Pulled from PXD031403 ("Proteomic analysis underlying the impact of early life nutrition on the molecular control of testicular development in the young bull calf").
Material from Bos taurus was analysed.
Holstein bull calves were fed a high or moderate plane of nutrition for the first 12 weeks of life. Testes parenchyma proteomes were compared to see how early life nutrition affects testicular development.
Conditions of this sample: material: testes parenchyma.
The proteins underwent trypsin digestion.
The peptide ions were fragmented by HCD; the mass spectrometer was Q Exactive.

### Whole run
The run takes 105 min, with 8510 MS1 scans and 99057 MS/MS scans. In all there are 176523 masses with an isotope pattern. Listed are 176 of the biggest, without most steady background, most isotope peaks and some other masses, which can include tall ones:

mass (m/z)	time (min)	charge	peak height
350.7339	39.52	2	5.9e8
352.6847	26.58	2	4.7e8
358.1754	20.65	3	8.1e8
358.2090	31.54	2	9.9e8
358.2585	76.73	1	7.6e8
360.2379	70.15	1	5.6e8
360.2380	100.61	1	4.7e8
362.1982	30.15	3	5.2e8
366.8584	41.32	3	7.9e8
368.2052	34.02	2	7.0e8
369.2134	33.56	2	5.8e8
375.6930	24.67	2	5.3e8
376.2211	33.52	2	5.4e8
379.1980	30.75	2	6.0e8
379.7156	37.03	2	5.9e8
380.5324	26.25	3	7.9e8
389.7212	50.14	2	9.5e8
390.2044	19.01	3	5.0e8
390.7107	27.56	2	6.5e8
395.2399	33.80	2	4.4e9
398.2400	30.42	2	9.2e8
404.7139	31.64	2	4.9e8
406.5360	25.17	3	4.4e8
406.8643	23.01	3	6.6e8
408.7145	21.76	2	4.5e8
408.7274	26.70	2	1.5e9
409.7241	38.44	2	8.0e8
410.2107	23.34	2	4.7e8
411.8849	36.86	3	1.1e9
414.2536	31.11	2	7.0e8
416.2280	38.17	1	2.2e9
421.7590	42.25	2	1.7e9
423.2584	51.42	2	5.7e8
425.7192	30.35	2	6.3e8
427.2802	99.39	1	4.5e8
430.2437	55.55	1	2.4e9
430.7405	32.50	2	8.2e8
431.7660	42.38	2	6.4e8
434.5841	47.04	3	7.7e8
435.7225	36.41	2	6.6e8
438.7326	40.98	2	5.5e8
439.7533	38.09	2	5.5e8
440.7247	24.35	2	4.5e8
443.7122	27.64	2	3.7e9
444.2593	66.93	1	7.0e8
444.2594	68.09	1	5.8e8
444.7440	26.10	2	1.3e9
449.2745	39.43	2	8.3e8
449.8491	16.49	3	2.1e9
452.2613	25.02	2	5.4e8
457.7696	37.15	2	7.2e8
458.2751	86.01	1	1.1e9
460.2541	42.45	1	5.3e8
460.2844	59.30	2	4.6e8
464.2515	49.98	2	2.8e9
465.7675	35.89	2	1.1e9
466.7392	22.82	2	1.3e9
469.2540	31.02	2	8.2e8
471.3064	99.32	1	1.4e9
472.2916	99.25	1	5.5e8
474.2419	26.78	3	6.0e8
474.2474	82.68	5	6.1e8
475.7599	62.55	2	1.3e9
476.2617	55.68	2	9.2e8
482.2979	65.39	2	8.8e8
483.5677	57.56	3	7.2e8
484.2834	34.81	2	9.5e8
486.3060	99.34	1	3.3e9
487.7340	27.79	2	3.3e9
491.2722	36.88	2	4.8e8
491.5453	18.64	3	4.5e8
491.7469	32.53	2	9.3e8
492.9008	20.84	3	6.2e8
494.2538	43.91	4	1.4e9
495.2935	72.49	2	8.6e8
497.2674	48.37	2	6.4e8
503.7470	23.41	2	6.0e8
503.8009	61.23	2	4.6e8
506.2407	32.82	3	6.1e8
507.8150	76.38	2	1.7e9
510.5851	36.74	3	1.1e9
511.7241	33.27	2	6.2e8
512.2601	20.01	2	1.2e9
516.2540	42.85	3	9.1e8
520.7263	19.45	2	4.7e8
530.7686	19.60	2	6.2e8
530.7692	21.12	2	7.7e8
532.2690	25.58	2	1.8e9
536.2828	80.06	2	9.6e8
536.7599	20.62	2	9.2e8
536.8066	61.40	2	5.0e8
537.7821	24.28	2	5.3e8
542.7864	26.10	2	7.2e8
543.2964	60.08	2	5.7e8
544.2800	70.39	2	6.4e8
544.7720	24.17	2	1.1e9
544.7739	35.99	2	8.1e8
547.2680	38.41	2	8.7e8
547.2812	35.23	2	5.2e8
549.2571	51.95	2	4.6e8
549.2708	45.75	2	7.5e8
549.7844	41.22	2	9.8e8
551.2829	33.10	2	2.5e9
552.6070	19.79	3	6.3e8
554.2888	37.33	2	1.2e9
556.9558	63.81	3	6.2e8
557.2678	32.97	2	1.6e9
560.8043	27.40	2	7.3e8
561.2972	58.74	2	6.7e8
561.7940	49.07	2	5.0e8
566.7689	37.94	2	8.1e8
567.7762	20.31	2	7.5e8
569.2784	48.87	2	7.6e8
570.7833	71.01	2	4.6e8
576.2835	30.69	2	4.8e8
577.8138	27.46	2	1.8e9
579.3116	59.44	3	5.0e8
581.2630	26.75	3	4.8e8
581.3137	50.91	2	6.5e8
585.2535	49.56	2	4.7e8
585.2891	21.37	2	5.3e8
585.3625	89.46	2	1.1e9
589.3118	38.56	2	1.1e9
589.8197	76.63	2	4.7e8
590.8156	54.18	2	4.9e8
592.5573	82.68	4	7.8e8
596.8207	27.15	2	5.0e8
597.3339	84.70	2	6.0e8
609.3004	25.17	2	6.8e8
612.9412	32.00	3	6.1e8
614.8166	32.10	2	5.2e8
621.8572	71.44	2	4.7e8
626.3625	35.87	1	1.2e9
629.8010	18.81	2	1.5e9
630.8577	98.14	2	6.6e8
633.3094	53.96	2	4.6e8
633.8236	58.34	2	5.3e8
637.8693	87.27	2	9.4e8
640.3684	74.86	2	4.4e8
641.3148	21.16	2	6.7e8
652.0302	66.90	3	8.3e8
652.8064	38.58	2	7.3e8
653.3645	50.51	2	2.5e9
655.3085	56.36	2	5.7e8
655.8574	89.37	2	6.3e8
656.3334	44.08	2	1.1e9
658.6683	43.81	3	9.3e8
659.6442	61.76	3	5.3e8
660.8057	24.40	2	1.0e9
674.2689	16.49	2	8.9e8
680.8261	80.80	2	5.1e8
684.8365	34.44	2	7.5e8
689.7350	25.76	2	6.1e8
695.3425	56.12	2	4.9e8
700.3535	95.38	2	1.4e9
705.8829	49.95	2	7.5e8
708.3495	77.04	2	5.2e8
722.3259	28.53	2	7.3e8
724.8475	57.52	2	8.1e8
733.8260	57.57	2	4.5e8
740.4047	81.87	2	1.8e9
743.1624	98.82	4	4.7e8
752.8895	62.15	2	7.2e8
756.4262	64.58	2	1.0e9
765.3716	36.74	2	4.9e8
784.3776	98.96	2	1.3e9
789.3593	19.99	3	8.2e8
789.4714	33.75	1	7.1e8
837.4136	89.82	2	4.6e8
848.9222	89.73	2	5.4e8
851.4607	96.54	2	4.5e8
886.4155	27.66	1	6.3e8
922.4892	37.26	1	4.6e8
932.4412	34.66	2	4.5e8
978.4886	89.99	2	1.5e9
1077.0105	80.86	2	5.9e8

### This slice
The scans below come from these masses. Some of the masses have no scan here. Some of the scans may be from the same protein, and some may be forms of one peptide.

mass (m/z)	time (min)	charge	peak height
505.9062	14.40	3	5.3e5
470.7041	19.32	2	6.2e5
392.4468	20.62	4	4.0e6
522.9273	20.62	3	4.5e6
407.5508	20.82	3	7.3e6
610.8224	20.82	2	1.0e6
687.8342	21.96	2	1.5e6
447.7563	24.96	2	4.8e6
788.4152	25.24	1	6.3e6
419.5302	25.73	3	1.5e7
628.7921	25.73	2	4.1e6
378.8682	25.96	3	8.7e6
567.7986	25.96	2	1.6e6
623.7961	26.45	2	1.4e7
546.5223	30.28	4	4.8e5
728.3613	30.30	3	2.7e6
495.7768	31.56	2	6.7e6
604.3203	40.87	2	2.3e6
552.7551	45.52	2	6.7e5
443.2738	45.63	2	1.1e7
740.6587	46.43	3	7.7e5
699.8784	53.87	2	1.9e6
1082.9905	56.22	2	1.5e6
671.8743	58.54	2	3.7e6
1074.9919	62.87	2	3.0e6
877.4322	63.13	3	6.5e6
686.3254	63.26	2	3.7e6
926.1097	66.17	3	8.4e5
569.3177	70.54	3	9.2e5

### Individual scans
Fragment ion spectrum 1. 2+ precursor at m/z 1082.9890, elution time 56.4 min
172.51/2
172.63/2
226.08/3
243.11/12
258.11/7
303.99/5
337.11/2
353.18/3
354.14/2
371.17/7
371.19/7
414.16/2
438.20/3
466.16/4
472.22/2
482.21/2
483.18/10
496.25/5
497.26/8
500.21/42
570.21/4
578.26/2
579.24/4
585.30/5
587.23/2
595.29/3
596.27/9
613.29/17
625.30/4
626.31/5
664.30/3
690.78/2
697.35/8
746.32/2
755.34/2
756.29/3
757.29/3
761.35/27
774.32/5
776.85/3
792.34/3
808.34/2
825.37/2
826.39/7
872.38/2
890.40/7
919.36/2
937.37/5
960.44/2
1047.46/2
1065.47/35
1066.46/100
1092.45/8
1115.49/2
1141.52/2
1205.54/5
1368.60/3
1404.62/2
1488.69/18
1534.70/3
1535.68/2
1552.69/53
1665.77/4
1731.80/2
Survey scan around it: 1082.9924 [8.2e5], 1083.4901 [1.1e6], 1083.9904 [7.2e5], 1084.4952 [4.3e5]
Suggested sequence: NQQEIPSYLSDEPPEGSM(+15.99)K
Posterior probability: 0.99
What each peak is:
- 226.08: b2-NH3
- 243.11: b2
- 258.11: QE internal
- 353.18: QEI-H2O internal
- 354.14: b3-NH3
- 371.17: b3
- 371.19: QEI internal
- 438.20: y4
- 472.22: a4
- 483.18: b4-NH3
- 500.21: b4
- 585.30: a5
- 595.29: b5-H2O
- 596.27: b5-NH3
- 613.29: b5
- 664.30: y6
- 697.35: y7-CH4SO
- 761.35: y7
- 776.85: y14(2+)
- 872.38: y8-H2O
- 890.40: y8
- 960.44: b8
- 1092.45: y10
- 1205.54: y11
- 1368.60: y12
- 1404.62: b12
- 1488.69: y14-CH4SO
- 1552.69: y14
- 1665.77: y15

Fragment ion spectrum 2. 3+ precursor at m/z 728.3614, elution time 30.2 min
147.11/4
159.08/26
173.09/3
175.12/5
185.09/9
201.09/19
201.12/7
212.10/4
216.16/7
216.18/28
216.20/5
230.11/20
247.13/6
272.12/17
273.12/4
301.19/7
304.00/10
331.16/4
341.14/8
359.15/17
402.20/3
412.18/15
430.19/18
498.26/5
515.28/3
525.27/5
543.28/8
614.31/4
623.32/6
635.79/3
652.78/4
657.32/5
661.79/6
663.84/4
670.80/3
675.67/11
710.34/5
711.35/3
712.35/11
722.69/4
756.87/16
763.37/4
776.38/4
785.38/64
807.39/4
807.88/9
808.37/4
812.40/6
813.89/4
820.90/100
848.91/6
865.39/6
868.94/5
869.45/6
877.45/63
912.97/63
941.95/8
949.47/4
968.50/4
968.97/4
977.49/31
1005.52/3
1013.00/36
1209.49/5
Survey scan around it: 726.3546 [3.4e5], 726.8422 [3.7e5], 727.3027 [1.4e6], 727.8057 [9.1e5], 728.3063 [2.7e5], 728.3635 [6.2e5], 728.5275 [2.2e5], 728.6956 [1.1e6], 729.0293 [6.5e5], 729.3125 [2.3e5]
Suggested sequence: SAAEALAGGEATREPGREEPGK
Posterior probability: 0.99
What each peak is:
- 147.11: y1
- 159.08: b2
- 173.09: AT internal
- 201.09: AE internal
- 212.10: b3-H2O
- 230.11: b3
- 272.12: AAE internal
- 301.19: y3
- 331.16: a4
- 341.14: b4-H2O
- 359.15: b4
- 402.20: a5
- 412.18: b5-H2O
- 430.19: b5
- 515.28: a6
- 525.27: b6-H2O
- 543.28: b6
- 614.31: b7
- 663.84: y12(2+)
- 675.67: y20(3+)
- 710.34: b9-H2O
- 722.69: p-NH3(3+)
- 756.87: y14(2+)
- 776.38: y15-H2O(2+)
- 785.38: y15(2+)
- 812.40: y16-NH3(2+)
- 820.90: y16(2+)
- 869.45: y8
- 877.45: y17(2+)
- 912.97: y18(2+)
- 941.95: b19(2+)
- 968.97: y19-NH3(2+)
- 977.49: y19(2+)
- 1013.00: y20(2+)

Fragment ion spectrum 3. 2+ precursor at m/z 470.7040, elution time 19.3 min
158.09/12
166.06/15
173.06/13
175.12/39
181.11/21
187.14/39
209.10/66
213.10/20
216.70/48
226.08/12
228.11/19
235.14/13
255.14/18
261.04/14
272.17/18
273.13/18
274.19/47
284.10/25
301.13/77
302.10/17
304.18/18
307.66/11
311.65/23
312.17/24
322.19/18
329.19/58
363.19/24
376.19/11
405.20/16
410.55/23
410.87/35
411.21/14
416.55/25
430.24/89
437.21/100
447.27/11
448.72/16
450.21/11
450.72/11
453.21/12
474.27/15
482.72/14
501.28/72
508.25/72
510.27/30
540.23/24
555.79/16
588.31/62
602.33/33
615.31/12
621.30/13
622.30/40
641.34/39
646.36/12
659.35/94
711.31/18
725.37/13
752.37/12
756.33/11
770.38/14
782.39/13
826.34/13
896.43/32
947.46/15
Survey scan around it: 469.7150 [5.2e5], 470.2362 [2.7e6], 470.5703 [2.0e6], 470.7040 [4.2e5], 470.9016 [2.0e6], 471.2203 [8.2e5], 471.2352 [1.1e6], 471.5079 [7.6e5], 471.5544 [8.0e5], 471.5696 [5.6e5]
Suggested sequence: DGEEPTVHG
Posterior probability: 0.90
What each peak is:
- 173.06: b2
- 213.10: y2
- 302.10: b3
- 312.17: y3
- 510.27: y5
- 621.30: y6-H2O
Looks chimeric with: HALDANQGTATGPR, charge 3, m/z 470.24; its peaks: y1 175.12, b2 209.10, y2 272.17, b3 322.19, y3 329.19, y4 430.24, b4 437.21, y5 501.28, b5 508.25, y6 602.33, b6 622.30, y7 659.35

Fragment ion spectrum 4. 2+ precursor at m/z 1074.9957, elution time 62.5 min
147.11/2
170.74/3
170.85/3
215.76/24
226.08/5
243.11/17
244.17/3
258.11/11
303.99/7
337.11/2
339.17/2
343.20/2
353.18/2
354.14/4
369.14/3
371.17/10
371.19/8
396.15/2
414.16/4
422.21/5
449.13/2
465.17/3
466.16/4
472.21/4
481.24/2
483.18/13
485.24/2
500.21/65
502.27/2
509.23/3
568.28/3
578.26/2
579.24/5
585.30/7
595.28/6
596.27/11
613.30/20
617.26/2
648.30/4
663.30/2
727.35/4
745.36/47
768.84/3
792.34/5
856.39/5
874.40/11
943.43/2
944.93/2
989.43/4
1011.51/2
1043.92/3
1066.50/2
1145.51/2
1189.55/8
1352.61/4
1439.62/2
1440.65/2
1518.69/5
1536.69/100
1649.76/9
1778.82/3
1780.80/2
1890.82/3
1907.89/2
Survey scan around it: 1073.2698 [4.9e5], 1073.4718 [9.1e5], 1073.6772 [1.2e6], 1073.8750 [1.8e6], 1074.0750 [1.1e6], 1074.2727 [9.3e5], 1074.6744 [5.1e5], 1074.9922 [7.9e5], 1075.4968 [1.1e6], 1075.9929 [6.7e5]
Relative to scan 1, this peptide measures about 15.99 Da lighter. The peaks in common include that scan's b2, b3, b4 and b5. Moved by the same mass: that scan's y4 to 422.21, y6 to 648.30, y7 to 745.36, y8 to 874.40, y11 to 1189.55.
Suggested sequence: NQQEIPSYLSDEPPEGSMK
Posterior probability: 0.99
What each peak is:
- 147.11: y1
- 226.08: b2-NH3
- 243.11: b2
- 258.11: QE internal
- 353.18: QEI-H2O internal
- 354.14: b3-NH3
- 371.17: b3
- 371.19: QEI internal
- 422.21: y4
- 472.21: a4
- 483.18: b4-NH3
- 500.21: b4
- 585.30: a5
- 596.27: b5-NH3
- 613.30: b5
- 648.30: y6
- 663.30: PSYLSD internal
- 727.35: y7-H2O
- 745.36: y7
- 768.84: y14(2+)
- 856.39: y8-H2O
- 874.40: y8
- 944.93: y17-H2O(2+)
- 989.43: y9
- 1189.55: y11
- 1352.61: y12
- 1518.69: y14-H2O
- 1536.69: y14
- 1649.76: y15
- 1778.82: y16

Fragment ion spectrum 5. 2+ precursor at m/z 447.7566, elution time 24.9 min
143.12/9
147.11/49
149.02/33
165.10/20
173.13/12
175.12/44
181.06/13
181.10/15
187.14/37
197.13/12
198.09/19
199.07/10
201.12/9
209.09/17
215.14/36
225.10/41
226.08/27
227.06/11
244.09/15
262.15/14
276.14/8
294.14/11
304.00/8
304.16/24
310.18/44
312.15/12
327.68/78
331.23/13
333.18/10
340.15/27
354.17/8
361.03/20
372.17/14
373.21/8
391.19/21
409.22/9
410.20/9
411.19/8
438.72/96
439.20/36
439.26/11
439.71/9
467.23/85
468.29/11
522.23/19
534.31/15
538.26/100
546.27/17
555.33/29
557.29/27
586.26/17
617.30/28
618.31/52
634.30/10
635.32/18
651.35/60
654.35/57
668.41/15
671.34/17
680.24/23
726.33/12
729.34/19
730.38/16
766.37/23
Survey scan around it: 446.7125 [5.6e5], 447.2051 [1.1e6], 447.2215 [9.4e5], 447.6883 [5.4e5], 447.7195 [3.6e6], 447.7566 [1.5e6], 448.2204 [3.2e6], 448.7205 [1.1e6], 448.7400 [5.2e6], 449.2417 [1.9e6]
Suggested sequence: EPLSHALK
Posterior probability: 0.90
What each peak is:
- 147.11: y1
- 209.09: b2-H2O
- 331.23: y3
- 468.29: y4
- 546.27: b5-H2O
- 555.33: y5
- 617.30: b6-H2O
- 635.32: b6
- 668.41: y6
- 730.38: b7-H2O
Looks chimeric with: QDLAYER, charge 2, m/z 447.72; its peaks: y1 175.12, b2 244.09, y2 304.16, y3 467.23, y4 538.26, y5 651.35, y6 766.37

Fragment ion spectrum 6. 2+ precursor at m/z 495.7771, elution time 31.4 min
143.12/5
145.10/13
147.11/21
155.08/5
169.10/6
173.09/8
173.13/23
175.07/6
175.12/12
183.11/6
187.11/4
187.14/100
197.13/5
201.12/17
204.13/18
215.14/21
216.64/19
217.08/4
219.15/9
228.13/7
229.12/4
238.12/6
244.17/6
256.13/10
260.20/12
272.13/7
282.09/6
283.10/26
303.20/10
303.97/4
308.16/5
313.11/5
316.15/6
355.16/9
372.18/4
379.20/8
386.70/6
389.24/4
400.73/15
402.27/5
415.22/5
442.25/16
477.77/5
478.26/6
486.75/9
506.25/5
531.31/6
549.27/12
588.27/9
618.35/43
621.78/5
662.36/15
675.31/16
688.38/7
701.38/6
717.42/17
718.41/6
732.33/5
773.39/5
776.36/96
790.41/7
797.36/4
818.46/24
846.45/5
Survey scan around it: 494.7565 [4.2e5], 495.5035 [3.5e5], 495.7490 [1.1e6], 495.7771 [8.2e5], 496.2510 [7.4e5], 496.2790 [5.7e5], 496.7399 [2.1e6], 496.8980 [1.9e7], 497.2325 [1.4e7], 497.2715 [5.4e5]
Suggested sequence: ATTVSEVVGK
Posterior probability: 0.99
What each peak is:
- 145.10: a2
- 147.11: y1
- 155.08: b2-H2O
- 173.09: b2
- 187.11: y2-NH3
- 204.13: y2
- 256.13: b3-H2O
- 303.20: y3
- 316.15: VSE internal
- 400.73: y8-H2O(2+)
- 402.27: y4
- 415.22: VSEV internal
- 531.31: y5
- 618.35: y6
- 717.42: y7
- 818.46: y8

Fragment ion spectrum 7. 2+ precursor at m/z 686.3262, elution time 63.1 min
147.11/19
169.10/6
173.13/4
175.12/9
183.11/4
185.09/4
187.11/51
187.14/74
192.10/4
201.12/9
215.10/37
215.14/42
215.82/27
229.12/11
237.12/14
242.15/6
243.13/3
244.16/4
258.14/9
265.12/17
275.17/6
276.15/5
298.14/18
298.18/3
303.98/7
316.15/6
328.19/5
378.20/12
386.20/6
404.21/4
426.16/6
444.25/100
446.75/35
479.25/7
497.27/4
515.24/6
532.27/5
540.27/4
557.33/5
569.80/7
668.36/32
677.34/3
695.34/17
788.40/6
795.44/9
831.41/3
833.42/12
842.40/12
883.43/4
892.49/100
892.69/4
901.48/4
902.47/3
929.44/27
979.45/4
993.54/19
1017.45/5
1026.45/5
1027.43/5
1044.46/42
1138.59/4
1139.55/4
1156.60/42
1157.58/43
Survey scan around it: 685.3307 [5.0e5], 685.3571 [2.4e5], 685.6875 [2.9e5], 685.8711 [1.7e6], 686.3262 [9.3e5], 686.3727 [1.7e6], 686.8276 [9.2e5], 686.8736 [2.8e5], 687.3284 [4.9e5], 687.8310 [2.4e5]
Suggested sequence: DVIDSFYQEQK
Posterior probability: 0.99
What each peak is:
- 147.11: y1
- 187.11: a2
- 215.10: b2
- 258.14: y2-NH3
- 275.17: y2
- 298.14: IDS-H2O internal
- 316.15: IDS internal
- 328.19: b3
- 386.20: y3-H2O
- 404.21: y3
- 515.24: y4-NH3
- 532.27: y4
- 695.34: y5
- 842.40: y6
- 929.44: y7
- 1026.45: y8-H2O
- 1027.43: y8-NH3
- 1044.46: y8
- 1139.55: y9-H2O
Looks chimeric with: TIYTPGSTVLYR, charge 2, m/z 685.87; its peaks: y1 175.12, b2 215.14, b3 378.20, b4 479.25, y7 795.44, y8 892.49, y9 993.54, y10 1156.60

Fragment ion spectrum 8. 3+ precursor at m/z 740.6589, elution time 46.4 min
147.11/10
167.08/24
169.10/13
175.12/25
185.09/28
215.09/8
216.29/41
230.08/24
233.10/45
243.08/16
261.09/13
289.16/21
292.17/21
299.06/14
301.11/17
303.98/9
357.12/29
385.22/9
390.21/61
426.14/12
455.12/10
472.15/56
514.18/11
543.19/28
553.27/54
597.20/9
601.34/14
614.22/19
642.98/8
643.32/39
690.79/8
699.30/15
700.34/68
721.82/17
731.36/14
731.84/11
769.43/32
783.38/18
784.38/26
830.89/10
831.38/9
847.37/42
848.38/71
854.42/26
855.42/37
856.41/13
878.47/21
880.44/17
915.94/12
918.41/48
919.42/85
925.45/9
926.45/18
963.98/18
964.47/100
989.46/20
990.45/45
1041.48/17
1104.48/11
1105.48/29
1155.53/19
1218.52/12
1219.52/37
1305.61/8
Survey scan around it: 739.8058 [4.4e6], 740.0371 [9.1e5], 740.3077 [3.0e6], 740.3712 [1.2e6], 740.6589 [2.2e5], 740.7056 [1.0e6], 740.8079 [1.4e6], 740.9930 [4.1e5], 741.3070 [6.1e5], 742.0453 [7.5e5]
Suggested sequence: TFASGDGAAPGDEDC(+57.02)PAGGLAQR
Posterior probability: 0.60
What each peak is:
- 175.12: y1
- 292.17: a3
- 385.22: y8(2+)
- 601.34: y6
- 721.82: y14(2+)
- 769.43: y8
- 1155.53: y11-H2O
Looks chimeric with: EMNDAAM(+15.99)FYTNR, charge 2, m/z 739.81; its peaks: b2 261.09, y2 289.16, y3 390.21, y4 553.27, y5 700.34, y6 847.37, y7 918.41, y8 989.46, y9 1104.48, y10 1218.52

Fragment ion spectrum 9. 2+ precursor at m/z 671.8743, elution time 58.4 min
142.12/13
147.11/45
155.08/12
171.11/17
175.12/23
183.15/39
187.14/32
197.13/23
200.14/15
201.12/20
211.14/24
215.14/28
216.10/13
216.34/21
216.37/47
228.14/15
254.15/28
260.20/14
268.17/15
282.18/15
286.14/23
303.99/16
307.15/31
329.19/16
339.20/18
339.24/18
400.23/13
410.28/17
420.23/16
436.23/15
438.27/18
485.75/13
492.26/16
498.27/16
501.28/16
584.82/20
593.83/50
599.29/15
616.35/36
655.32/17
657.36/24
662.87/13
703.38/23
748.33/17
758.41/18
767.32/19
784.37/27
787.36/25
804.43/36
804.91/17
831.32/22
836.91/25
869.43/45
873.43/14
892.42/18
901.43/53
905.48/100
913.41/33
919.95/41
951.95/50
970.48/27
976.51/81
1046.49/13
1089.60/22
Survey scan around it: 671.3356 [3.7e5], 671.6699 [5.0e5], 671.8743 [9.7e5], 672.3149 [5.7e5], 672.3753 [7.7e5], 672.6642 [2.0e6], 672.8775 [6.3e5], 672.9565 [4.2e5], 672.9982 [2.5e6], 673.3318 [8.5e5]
Suggested sequence: VGPLATTSPVLC(+57.02)K
Posterior probability: 0.99
What each peak is:
- 147.11: y1
- 254.15: b3
- 268.17: GPL internal
- 282.18: PLA internal
- 286.14: TSP internal
- 307.15: y2
- 339.20: GPLA internal
- 410.28: a5
- 420.23: y3
- 438.27: b5
- 584.82: y11-H2O(2+)
- 593.83: y11(2+)
- 616.35: y5
- 662.87: p-H2O(2+)
- 703.38: y6
- 804.43: y7
- 905.48: y8
- 976.51: y9
- 1089.60: y10

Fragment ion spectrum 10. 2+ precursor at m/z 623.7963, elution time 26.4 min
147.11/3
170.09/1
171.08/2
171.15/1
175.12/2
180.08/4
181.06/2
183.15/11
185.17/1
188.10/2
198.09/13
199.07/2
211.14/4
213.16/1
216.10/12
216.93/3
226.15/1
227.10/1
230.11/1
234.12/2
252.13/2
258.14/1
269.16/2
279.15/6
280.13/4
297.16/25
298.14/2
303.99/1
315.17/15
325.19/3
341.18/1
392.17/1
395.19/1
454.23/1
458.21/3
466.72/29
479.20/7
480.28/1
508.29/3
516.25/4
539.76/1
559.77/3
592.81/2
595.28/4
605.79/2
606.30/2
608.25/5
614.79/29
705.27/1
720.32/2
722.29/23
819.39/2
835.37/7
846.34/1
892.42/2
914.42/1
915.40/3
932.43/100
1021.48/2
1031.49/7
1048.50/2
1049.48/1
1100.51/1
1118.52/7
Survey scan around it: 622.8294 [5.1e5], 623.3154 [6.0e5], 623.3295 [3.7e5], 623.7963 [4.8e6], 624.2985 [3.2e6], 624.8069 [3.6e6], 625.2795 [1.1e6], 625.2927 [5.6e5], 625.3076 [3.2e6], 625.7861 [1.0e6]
Suggested sequence: QSVPINESC(+57.02)GR
Posterior probability: 0.99
What each peak is:
- 175.12: y1
- 183.15: PI-CO internal
- 188.10: a2
- 198.09: b2-H2O
- 199.07: b2-NH3
- 211.14: PI internal
- 216.10: b2
- 297.16: b3-H2O
- 298.14: b3-NH3
- 315.17: b3
- 325.19: PIN internal
- 392.17: y3
- 395.19: b4-NH3
- 454.23: PINE internal
- 458.21: y8-NH3(2+)
- 466.72: y8(2+)
- 479.20: y4
- 516.25: y9(2+)
- 559.77: y10(2+)
- 608.25: y5
- 614.79: p-H2O(2+)
- 705.27: y6-NH3
- 722.29: y6
- 835.37: y7
- 914.42: y8-H2O
- 915.40: y8-NH3
- 932.43: y8
- 1031.49: y9
- 1100.51: y10-H2O
- 1118.52: y10

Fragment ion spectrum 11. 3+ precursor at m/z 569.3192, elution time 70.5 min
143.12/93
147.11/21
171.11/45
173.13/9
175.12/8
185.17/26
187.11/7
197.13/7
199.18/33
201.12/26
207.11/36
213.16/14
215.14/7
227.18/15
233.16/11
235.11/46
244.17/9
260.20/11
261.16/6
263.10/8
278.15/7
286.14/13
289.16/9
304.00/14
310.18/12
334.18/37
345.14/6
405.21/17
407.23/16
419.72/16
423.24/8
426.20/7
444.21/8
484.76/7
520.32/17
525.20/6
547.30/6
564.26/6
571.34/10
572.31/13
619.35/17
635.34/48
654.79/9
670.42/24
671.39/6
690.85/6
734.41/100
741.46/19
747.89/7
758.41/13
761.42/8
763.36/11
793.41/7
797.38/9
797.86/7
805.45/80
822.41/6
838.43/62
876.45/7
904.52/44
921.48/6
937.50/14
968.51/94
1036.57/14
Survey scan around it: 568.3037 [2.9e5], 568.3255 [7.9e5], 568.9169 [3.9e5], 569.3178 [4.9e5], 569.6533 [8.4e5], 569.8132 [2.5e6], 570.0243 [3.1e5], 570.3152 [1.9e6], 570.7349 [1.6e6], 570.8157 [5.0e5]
Suggested sequence: ILGTADVVVPGHGAPFR
Posterior probability: 0.90
What each peak is:
- 175.12: y1
- 199.18: a2
- 227.18: b2
- 419.72: y8(2+)
- 547.30: y5
- 838.43: y8
- 937.50: y9
- 1036.57: y10
Looks chimeric with: AVYAVDLM(+15.99)LK, charge 2, m/z 569.81; its peaks: y1 147.11, b2 171.11, y2 260.20, b3 334.18, b4 405.21, y3 407.23, y5 635.34, y6 734.41, y7 805.45, y8 968.51

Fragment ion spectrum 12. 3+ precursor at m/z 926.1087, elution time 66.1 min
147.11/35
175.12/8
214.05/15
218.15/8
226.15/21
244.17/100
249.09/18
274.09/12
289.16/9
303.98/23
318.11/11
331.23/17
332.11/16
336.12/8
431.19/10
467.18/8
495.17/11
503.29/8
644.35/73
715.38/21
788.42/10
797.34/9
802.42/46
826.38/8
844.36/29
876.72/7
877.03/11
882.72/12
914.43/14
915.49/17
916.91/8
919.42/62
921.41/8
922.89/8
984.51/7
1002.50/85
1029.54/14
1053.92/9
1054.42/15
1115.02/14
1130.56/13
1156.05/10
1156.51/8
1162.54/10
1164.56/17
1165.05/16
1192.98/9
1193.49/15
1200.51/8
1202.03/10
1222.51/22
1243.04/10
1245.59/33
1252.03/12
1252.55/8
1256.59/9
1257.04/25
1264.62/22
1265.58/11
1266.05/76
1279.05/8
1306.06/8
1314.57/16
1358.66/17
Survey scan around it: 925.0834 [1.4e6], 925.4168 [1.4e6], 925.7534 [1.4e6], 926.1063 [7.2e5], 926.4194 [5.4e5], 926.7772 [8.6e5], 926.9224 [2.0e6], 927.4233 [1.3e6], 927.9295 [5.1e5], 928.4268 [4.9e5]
Suggested sequence: TM(+15.99)SIVSYNHLGNNDGQNLSAPPQFR
Posterior probability: 0.90
What each peak is:
- 175.12: y1
- 249.09: b2
- 318.11: b3-H2O
- 336.12: b3
- 431.19: b4-H2O
- 644.35: y5
- 715.38: y6
- 802.42: y7
- 915.49: y8
- 922.89: b17-NH3(2+)
- 1029.54: y9
- 1115.02: y20(2+)
- 1156.05: y21-NH3(2+)
- 1162.54: b10
- 1164.56: y21(2+)
- 1264.62: y23(2+)

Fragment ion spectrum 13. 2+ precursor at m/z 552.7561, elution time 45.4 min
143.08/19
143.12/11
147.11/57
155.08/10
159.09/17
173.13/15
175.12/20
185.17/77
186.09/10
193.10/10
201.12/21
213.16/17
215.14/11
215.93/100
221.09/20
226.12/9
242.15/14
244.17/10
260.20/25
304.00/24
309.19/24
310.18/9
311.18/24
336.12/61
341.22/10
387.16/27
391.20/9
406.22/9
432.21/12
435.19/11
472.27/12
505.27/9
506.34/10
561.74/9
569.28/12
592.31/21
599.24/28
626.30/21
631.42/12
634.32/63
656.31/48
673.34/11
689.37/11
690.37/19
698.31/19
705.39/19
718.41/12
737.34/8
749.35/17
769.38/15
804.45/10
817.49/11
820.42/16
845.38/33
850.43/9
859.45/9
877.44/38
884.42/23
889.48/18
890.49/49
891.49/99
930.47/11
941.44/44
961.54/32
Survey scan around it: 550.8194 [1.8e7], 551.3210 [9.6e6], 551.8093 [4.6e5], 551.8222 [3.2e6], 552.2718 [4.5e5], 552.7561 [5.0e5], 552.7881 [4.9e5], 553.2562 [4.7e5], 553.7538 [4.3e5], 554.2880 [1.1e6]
Suggested sequence: YGDLSAM(+15.99)GFK
Posterior probability: 0.99
What each peak is:
- 147.11: y1
- 193.10: a2
- 221.09: b2
- 336.12: b3
- 505.27: y5-CH4SO
- 569.28: y5
- 592.31: y6-CH4SO
- 656.31: y6
- 705.39: y7-CH4SO
- 769.38: y7
- 820.42: y8-CH4SO
- 877.44: y9-CH4SO
- 884.42: y8
- 941.44: y9
Looks chimeric with: RDDPDVFLK, charge 2, m/z 552.79; its peaks: y2 260.20, b3 387.16, b5 599.24, b6 698.31, y6 718.41, b7 845.38

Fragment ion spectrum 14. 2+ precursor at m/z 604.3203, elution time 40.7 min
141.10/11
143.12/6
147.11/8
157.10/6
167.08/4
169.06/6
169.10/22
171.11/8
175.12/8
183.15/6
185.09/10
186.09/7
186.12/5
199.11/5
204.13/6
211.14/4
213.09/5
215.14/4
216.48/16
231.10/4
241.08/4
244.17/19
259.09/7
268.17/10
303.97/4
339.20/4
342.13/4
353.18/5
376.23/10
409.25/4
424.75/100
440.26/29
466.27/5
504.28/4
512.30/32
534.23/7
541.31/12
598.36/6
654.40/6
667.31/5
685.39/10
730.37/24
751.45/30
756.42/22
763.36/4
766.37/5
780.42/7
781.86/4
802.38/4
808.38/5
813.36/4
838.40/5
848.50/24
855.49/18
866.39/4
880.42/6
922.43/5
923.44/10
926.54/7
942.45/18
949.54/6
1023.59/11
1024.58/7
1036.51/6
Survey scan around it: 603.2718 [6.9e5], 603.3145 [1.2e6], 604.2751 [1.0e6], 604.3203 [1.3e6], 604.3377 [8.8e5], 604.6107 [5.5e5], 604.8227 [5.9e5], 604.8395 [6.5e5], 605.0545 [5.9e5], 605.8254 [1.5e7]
Suggested sequence: EETPPLTPPAR
Posterior probability: 0.99
What each peak is:
- 175.12: y1
- 231.10: a2
- 241.08: b2-H2O
- 259.09: b2
- 342.13: b3-H2O
- 376.23: y7(2+)
- 409.25: TPPL internal
- 424.75: y8(2+)
- 440.26: y4
- 466.27: y9-H2O(2+)
- 541.31: y5
- 654.40: y6
- 751.45: y7
- 848.50: y8
- 949.54: y9

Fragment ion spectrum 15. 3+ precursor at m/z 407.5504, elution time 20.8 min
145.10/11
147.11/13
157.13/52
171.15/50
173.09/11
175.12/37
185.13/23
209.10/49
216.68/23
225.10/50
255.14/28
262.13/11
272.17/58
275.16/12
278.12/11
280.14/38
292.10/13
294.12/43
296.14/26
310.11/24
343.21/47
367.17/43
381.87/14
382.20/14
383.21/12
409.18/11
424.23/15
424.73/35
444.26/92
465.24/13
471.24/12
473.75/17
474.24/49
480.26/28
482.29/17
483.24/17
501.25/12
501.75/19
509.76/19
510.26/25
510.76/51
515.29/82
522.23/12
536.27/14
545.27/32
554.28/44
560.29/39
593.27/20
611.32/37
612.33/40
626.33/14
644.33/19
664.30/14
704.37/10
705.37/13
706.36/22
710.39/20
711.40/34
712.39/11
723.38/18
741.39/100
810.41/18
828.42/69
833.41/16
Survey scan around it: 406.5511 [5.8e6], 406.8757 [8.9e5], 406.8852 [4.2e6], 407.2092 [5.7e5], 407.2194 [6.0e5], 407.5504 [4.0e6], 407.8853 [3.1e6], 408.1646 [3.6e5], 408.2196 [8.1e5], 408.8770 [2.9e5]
Suggested sequence: LAAHSPEATAPR
Posterior probability: 0.99
What each peak is:
- 145.10: AT-CO internal
- 157.13: a2
- 173.09: AT internal
- 175.12: y1
- 185.13: b2
- 209.10: AH internal
- 225.10: HS internal
- 255.14: y2-NH3
- 272.17: y2
- 278.12: AHS-H2O internal
- 280.14: AAH internal
- 296.14: AHS internal
- 343.21: y3
- 367.17: AAHS internal
- 444.26: y4
- 474.24: y9-H2O(2+)
- 480.26: b5
- 483.24: y9(2+)
- 509.76: y10-H2O(2+)
- 515.29: y5
- 545.27: y11-H2O(2+)
- 554.28: y11(2+)
- 626.33: y6-H2O
- 644.33: y6
- 706.36: b7
- 723.38: y7-H2O
- 741.39: y7
- 810.41: y8-H2O
- 828.42: y8

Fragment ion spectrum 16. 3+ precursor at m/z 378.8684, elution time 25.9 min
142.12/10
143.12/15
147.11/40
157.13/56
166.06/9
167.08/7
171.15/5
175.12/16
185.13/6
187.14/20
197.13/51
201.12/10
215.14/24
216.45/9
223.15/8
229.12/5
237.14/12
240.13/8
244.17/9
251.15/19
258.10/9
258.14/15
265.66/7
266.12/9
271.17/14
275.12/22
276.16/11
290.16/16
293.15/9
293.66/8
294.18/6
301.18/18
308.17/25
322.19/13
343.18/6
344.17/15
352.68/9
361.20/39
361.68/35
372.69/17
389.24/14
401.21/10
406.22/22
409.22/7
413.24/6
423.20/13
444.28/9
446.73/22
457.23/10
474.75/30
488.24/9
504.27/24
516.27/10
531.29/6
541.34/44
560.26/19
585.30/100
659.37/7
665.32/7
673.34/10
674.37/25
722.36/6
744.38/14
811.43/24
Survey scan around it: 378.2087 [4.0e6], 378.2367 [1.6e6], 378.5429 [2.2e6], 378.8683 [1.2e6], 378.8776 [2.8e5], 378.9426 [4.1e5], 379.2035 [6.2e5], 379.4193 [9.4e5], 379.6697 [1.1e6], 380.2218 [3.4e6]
Suggested sequence: ELAVHPSPER
Posterior probability: 0.99
What each peak is:
- 175.12: y1
- 215.14: a2
- 293.15: y5(2+)
- 308.17: AVH internal
- 352.68: y6-H2O(2+)
- 361.68: y6(2+)
- 401.21: y3
- 413.24: b4
- 446.73: y8(2+)
- 488.24: y4
- 585.30: y5
- 722.36: y6

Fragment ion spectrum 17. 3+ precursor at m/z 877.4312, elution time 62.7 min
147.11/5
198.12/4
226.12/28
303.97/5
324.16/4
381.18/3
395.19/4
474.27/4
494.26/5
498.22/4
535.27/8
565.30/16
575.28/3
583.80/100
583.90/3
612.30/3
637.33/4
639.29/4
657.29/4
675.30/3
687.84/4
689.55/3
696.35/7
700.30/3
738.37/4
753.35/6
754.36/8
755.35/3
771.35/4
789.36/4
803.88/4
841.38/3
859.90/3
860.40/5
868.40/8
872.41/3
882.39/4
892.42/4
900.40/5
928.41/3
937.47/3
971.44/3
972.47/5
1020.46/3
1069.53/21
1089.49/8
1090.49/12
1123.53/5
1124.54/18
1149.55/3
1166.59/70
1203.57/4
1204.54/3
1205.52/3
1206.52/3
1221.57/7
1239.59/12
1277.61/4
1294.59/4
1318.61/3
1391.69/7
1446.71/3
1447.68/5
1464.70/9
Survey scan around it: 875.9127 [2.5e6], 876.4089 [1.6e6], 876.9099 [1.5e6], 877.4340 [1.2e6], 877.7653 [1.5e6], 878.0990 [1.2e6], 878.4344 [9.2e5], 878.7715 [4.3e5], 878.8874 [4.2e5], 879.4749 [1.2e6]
Suggested sequence: LGPPEAPSSTGTGSPQPPSFTYAQQK
Posterior probability: 0.90
What each peak is:
- 147.11: y1
- 198.12: PQ-CO internal
- 226.12: PQ internal
- 324.16: PPE internal
- 381.18: GPPE internal
- 395.19: PPEA internal
- 474.27: y4
- 494.26: b5
- 535.27: y9(2+)
- 565.30: b6
- 575.28: y10-NH3(2+)
- 583.80: y10(2+)
- 637.33: y5
- 687.84: y12-NH3(2+)
- 696.35: y12(2+)
- 738.37: y6
- 937.47: b10
- 972.47: y8
- 1069.53: y9
- 1124.54: y22-H2O(2+)
- 1149.55: y10-NH3
- 1166.59: y10
- 1221.57: b14-H2O
- 1239.59: b14
- 1277.61: y11-NH3
- 1318.61: b15-H2O
- 1391.69: y12
- 1446.71: b16-H2O
- 1447.68: b16-NH3
- 1464.70: b16

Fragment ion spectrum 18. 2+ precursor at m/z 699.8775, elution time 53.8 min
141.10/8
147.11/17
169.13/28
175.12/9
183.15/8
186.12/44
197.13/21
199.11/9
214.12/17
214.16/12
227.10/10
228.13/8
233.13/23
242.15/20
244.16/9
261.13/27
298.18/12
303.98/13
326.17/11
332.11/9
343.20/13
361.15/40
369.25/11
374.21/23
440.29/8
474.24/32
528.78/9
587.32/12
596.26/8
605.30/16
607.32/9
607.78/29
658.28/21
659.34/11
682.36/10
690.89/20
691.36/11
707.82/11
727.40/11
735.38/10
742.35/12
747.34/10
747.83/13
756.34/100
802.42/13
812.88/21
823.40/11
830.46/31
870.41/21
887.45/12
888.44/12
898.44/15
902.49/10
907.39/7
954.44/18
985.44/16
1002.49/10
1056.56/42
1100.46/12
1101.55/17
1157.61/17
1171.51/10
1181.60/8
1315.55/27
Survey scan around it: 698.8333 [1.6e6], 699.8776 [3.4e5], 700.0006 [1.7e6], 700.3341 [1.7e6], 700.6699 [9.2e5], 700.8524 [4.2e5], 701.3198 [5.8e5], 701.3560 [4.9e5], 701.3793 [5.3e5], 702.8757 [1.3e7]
Suggested sequence: QLTPEPDIVASTK
Posterior probability: 0.90
What each peak is:
- 147.11: y1
- 214.16: a2
- 242.15: b2
- 326.17: b3-NH3
- 343.20: b3
- 528.78: y10(2+)
- 691.36: p-NH3(2+)
- 830.46: y8
- 1056.56: y10
- 1157.61: y11
Looks chimeric with: NVM(+15.99)LLPVGSADDGAHSQNEK, charge 3, m/z 700.00; its peaks: b2 214.12, b3 361.15, b4 474.24, y6 742.35, y8 870.41, y9 985.44, y10 1100.46, y13 1315.55

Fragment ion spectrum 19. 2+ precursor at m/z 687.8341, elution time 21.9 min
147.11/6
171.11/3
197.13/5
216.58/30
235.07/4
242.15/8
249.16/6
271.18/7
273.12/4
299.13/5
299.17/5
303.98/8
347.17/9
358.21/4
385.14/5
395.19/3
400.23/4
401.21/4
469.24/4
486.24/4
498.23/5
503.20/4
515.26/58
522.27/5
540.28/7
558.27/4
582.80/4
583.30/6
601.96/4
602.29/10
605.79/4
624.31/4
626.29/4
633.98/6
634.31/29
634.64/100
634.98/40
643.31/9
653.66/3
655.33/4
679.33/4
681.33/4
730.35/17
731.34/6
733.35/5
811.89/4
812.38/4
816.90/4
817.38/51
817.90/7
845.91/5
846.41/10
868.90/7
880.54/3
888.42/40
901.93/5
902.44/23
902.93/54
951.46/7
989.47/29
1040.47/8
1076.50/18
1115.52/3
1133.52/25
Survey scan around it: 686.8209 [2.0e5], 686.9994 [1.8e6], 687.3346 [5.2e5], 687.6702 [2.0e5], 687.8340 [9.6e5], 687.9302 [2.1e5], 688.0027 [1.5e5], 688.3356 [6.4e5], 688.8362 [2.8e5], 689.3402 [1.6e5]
Suggested sequence: GALGSTASSQPAGRD
Posterior probability: 0.99
What each peak is:
- 242.15: b3
- 271.18: a4
- 273.12: y2-NH3
- 299.17: b4
- 347.17: y3
- 469.24: b6-H2O
- 498.23: y5-NH3
- 515.26: y5
- 540.28: b7-H2O
- 626.29: y6-NH3
- 643.31: y6
- 730.35: y7
- 817.38: y8
- 888.42: y9
- 989.47: y10
- 1076.50: y11
- 1133.52: y12

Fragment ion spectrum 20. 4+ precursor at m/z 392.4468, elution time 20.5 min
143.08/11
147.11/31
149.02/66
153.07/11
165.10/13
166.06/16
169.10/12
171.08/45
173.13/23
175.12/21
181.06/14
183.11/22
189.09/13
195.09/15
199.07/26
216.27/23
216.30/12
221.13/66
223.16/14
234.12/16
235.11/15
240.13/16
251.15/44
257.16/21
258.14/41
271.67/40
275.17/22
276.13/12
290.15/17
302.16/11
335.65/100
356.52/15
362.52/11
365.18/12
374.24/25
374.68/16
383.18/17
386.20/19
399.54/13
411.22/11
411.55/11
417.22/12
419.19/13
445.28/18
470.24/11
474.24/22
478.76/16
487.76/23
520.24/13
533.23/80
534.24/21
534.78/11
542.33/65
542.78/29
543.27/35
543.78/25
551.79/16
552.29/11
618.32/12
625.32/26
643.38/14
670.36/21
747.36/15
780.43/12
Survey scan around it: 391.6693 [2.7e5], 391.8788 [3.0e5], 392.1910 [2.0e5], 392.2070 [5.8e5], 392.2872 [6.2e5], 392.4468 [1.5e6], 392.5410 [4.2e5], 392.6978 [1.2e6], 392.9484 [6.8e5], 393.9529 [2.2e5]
Suggested sequence: ESTFQGHHTPAVQK
Posterior probability: 0.99
What each peak is:
- 147.11: y1
- 189.09: a2
- 199.07: b2-H2O
- 257.16: y2-H2O
- 258.14: y2-NH3
- 271.67: y5(2+)
- 275.17: y2
- 374.24: y3
- 417.22: y11(3+)
- 445.28: y4
- 478.76: y9-H2O(2+)
- 487.76: y9(2+)
- 542.33: y5
- 542.78: y10-H2O(2+)
- 543.27: y10-NH3(2+)
- 551.79: y10(2+)
- 625.32: y11(2+)
- 643.38: y6
- 780.43: y7

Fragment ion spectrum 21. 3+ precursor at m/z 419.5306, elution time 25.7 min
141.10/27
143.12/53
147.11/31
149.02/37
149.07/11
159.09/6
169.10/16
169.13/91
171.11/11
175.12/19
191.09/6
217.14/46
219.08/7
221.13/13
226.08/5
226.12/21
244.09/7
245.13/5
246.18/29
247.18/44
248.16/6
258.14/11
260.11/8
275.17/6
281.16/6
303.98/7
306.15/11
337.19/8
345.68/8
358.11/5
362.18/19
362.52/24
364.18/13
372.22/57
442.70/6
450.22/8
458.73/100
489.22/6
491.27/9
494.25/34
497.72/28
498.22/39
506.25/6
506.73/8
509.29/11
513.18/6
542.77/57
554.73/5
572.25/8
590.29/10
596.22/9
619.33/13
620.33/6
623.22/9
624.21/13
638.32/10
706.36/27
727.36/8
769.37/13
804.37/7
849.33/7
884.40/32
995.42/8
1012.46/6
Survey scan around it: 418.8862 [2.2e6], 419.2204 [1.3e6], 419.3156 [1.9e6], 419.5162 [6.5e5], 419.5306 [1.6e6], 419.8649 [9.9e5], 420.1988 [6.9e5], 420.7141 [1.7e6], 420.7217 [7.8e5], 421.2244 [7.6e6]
Suggested sequence: LMQDMEHPQK
Posterior probability: 0.99
What each peak is:
- 147.11: y1
- 217.14: a2
- 245.13: b2
- 258.14: y2-NH3
- 275.17: y2
- 372.22: y3
- 442.70: y7(2+)
- 491.27: y4-H2O
- 497.72: y8-H2O(2+)
- 498.22: y8-NH3(2+)
- 506.73: y8(2+)
- 509.29: y4
- 513.18: DMEH internal
- 572.25: y9(2+)
- 620.33: y5-H2O
- 638.32: y5
- 769.37: y6
- 884.40: y7
- 995.42: y8-NH3
- 1012.46: y8

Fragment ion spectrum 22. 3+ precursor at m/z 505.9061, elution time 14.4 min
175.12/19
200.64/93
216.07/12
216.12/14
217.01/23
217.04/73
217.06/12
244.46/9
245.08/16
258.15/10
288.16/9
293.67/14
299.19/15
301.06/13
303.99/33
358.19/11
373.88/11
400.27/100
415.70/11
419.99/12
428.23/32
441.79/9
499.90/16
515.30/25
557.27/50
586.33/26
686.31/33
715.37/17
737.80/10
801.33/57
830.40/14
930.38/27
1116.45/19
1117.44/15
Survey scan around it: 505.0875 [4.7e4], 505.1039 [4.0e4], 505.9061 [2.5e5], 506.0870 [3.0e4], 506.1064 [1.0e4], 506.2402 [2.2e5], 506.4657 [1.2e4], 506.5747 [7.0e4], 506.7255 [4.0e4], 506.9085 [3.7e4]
Suggested sequence: RAAEEEDEADPKR
Posterior probability: 0.99
What each peak is:
- 175.12: y1
- 200.64: y3(2+)
- 245.08: ED internal
- 258.15: y4(2+)
- 293.67: y5(2+)
- 299.19: b3
- 358.19: y6(2+)
- 400.27: y3
- 415.70: y7(2+)
- 428.23: b4
- 499.90: p-H2O(3+)
- 515.30: y4
- 557.27: b5
- 586.33: y5
- 686.31: b6
- 715.37: y6
- 801.33: b7
- 830.40: y7
- 930.38: b8
- 1116.45: b10

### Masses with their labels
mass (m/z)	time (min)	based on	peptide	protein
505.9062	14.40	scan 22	RAAEEEDEADPKR	PTMS
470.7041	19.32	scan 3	DGEEPTVHG	MBLAC1
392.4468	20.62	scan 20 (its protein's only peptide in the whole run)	ESTFQGHHTPAVQK	MT-CO3 (rests on one peptide)
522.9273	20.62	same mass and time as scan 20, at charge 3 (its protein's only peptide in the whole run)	ESTFQGHHTPAVQK	MT-CO3 (rests on one peptide)
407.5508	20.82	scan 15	LAAHSPEATAPR	TNKS1BP1
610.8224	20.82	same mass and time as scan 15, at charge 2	LAAHSPEATAPR	TNKS1BP1
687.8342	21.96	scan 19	GALGSTASSQPAGRD	MGMT
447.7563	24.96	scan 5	EPLSHALK	ACSBG1
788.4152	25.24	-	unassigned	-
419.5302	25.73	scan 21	LMQDMEHPQK	ZYX
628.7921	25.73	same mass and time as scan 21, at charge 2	LMQDMEHPQK	ZYX
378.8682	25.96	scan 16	ELAVHPSPER	TNKS1BP1
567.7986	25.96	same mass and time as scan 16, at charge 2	ELAVHPSPER	TNKS1BP1
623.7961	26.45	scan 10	QSVPINESC(+57.02)GR	ZYX
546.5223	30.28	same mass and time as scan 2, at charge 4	SAAEALAGGEATREPGREEPGK	TNKS1BP1
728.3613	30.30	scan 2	SAAEALAGGEATREPGREEPGK	TNKS1BP1
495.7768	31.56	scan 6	ATTVSEVVGK	ACSBG1
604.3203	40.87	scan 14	EETPPLTPPAR	TNKS1BP1
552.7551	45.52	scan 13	YGDLSAM(+15.99)GFK	ACSBG1
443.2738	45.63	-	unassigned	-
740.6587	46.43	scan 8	TFASGDGAAPGDEDC(+57.02)PAGGLAQR (uncertain)	TNKS1BP1, if the peptide is right
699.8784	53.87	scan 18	QLTPEPDIVASTK	WDR44
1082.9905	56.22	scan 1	NQQEIPSYLSDEPPEGSM(+15.99)K	TMEM263
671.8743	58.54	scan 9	VGPLATTSPVLC(+57.02)K	ISYNA1
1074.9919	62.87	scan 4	NQQEIPSYLSDEPPEGSMK	TMEM263
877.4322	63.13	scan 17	LGPPEAPSSTGTGSPQPPSFTYAQQK	ZYX
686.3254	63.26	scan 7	DVIDSFYQEQK	ACSBG1
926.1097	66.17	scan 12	TM(+15.99)SIVSYNHLGNNDGQNLSAPPQFR	ISYNA1
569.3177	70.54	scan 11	ILGTADVVVPGHGAPFR	MBLAC1

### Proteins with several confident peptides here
- Scans 2, 14, 15 and 16: 4 peptides of Tankyrase 1 binding protein 1 (TNKS1BP1, A0A3Q1N4H7). These scans cover residues 103-135, 366-375 and 1517-1528 of its 1774 residues. Scan 8 may belong here too.
- Scans 3 and 11: 2 peptides of Metallo-beta-lactamase domain-containing protein 1 (MBLAC1, Q2HJB0). These scans cover residues 222-238 and 255-263 of its 263 residues.
- Scans 5, 6, 7 and 13: 4 peptides of Long-chain-fatty-acid--CoA ligase ACSBG1 (ACSBG1, Q2KHW5). These scans cover residues 38-45, 99-108, 626-635 and 696-706 of its 726 residues.
- Scans 9 and 12: 2 peptides of Inositol-3-phosphate synthase 1 (ISYNA1, Q2NL29). These scans cover residues 326-350 and 516-528 of its 557 residues.
- Scans 10, 17 and 21: 3 peptides of Zyxin (ZYX, F6PUM3). These scans cover residues 337-362 and 408-428 of its 612 residues.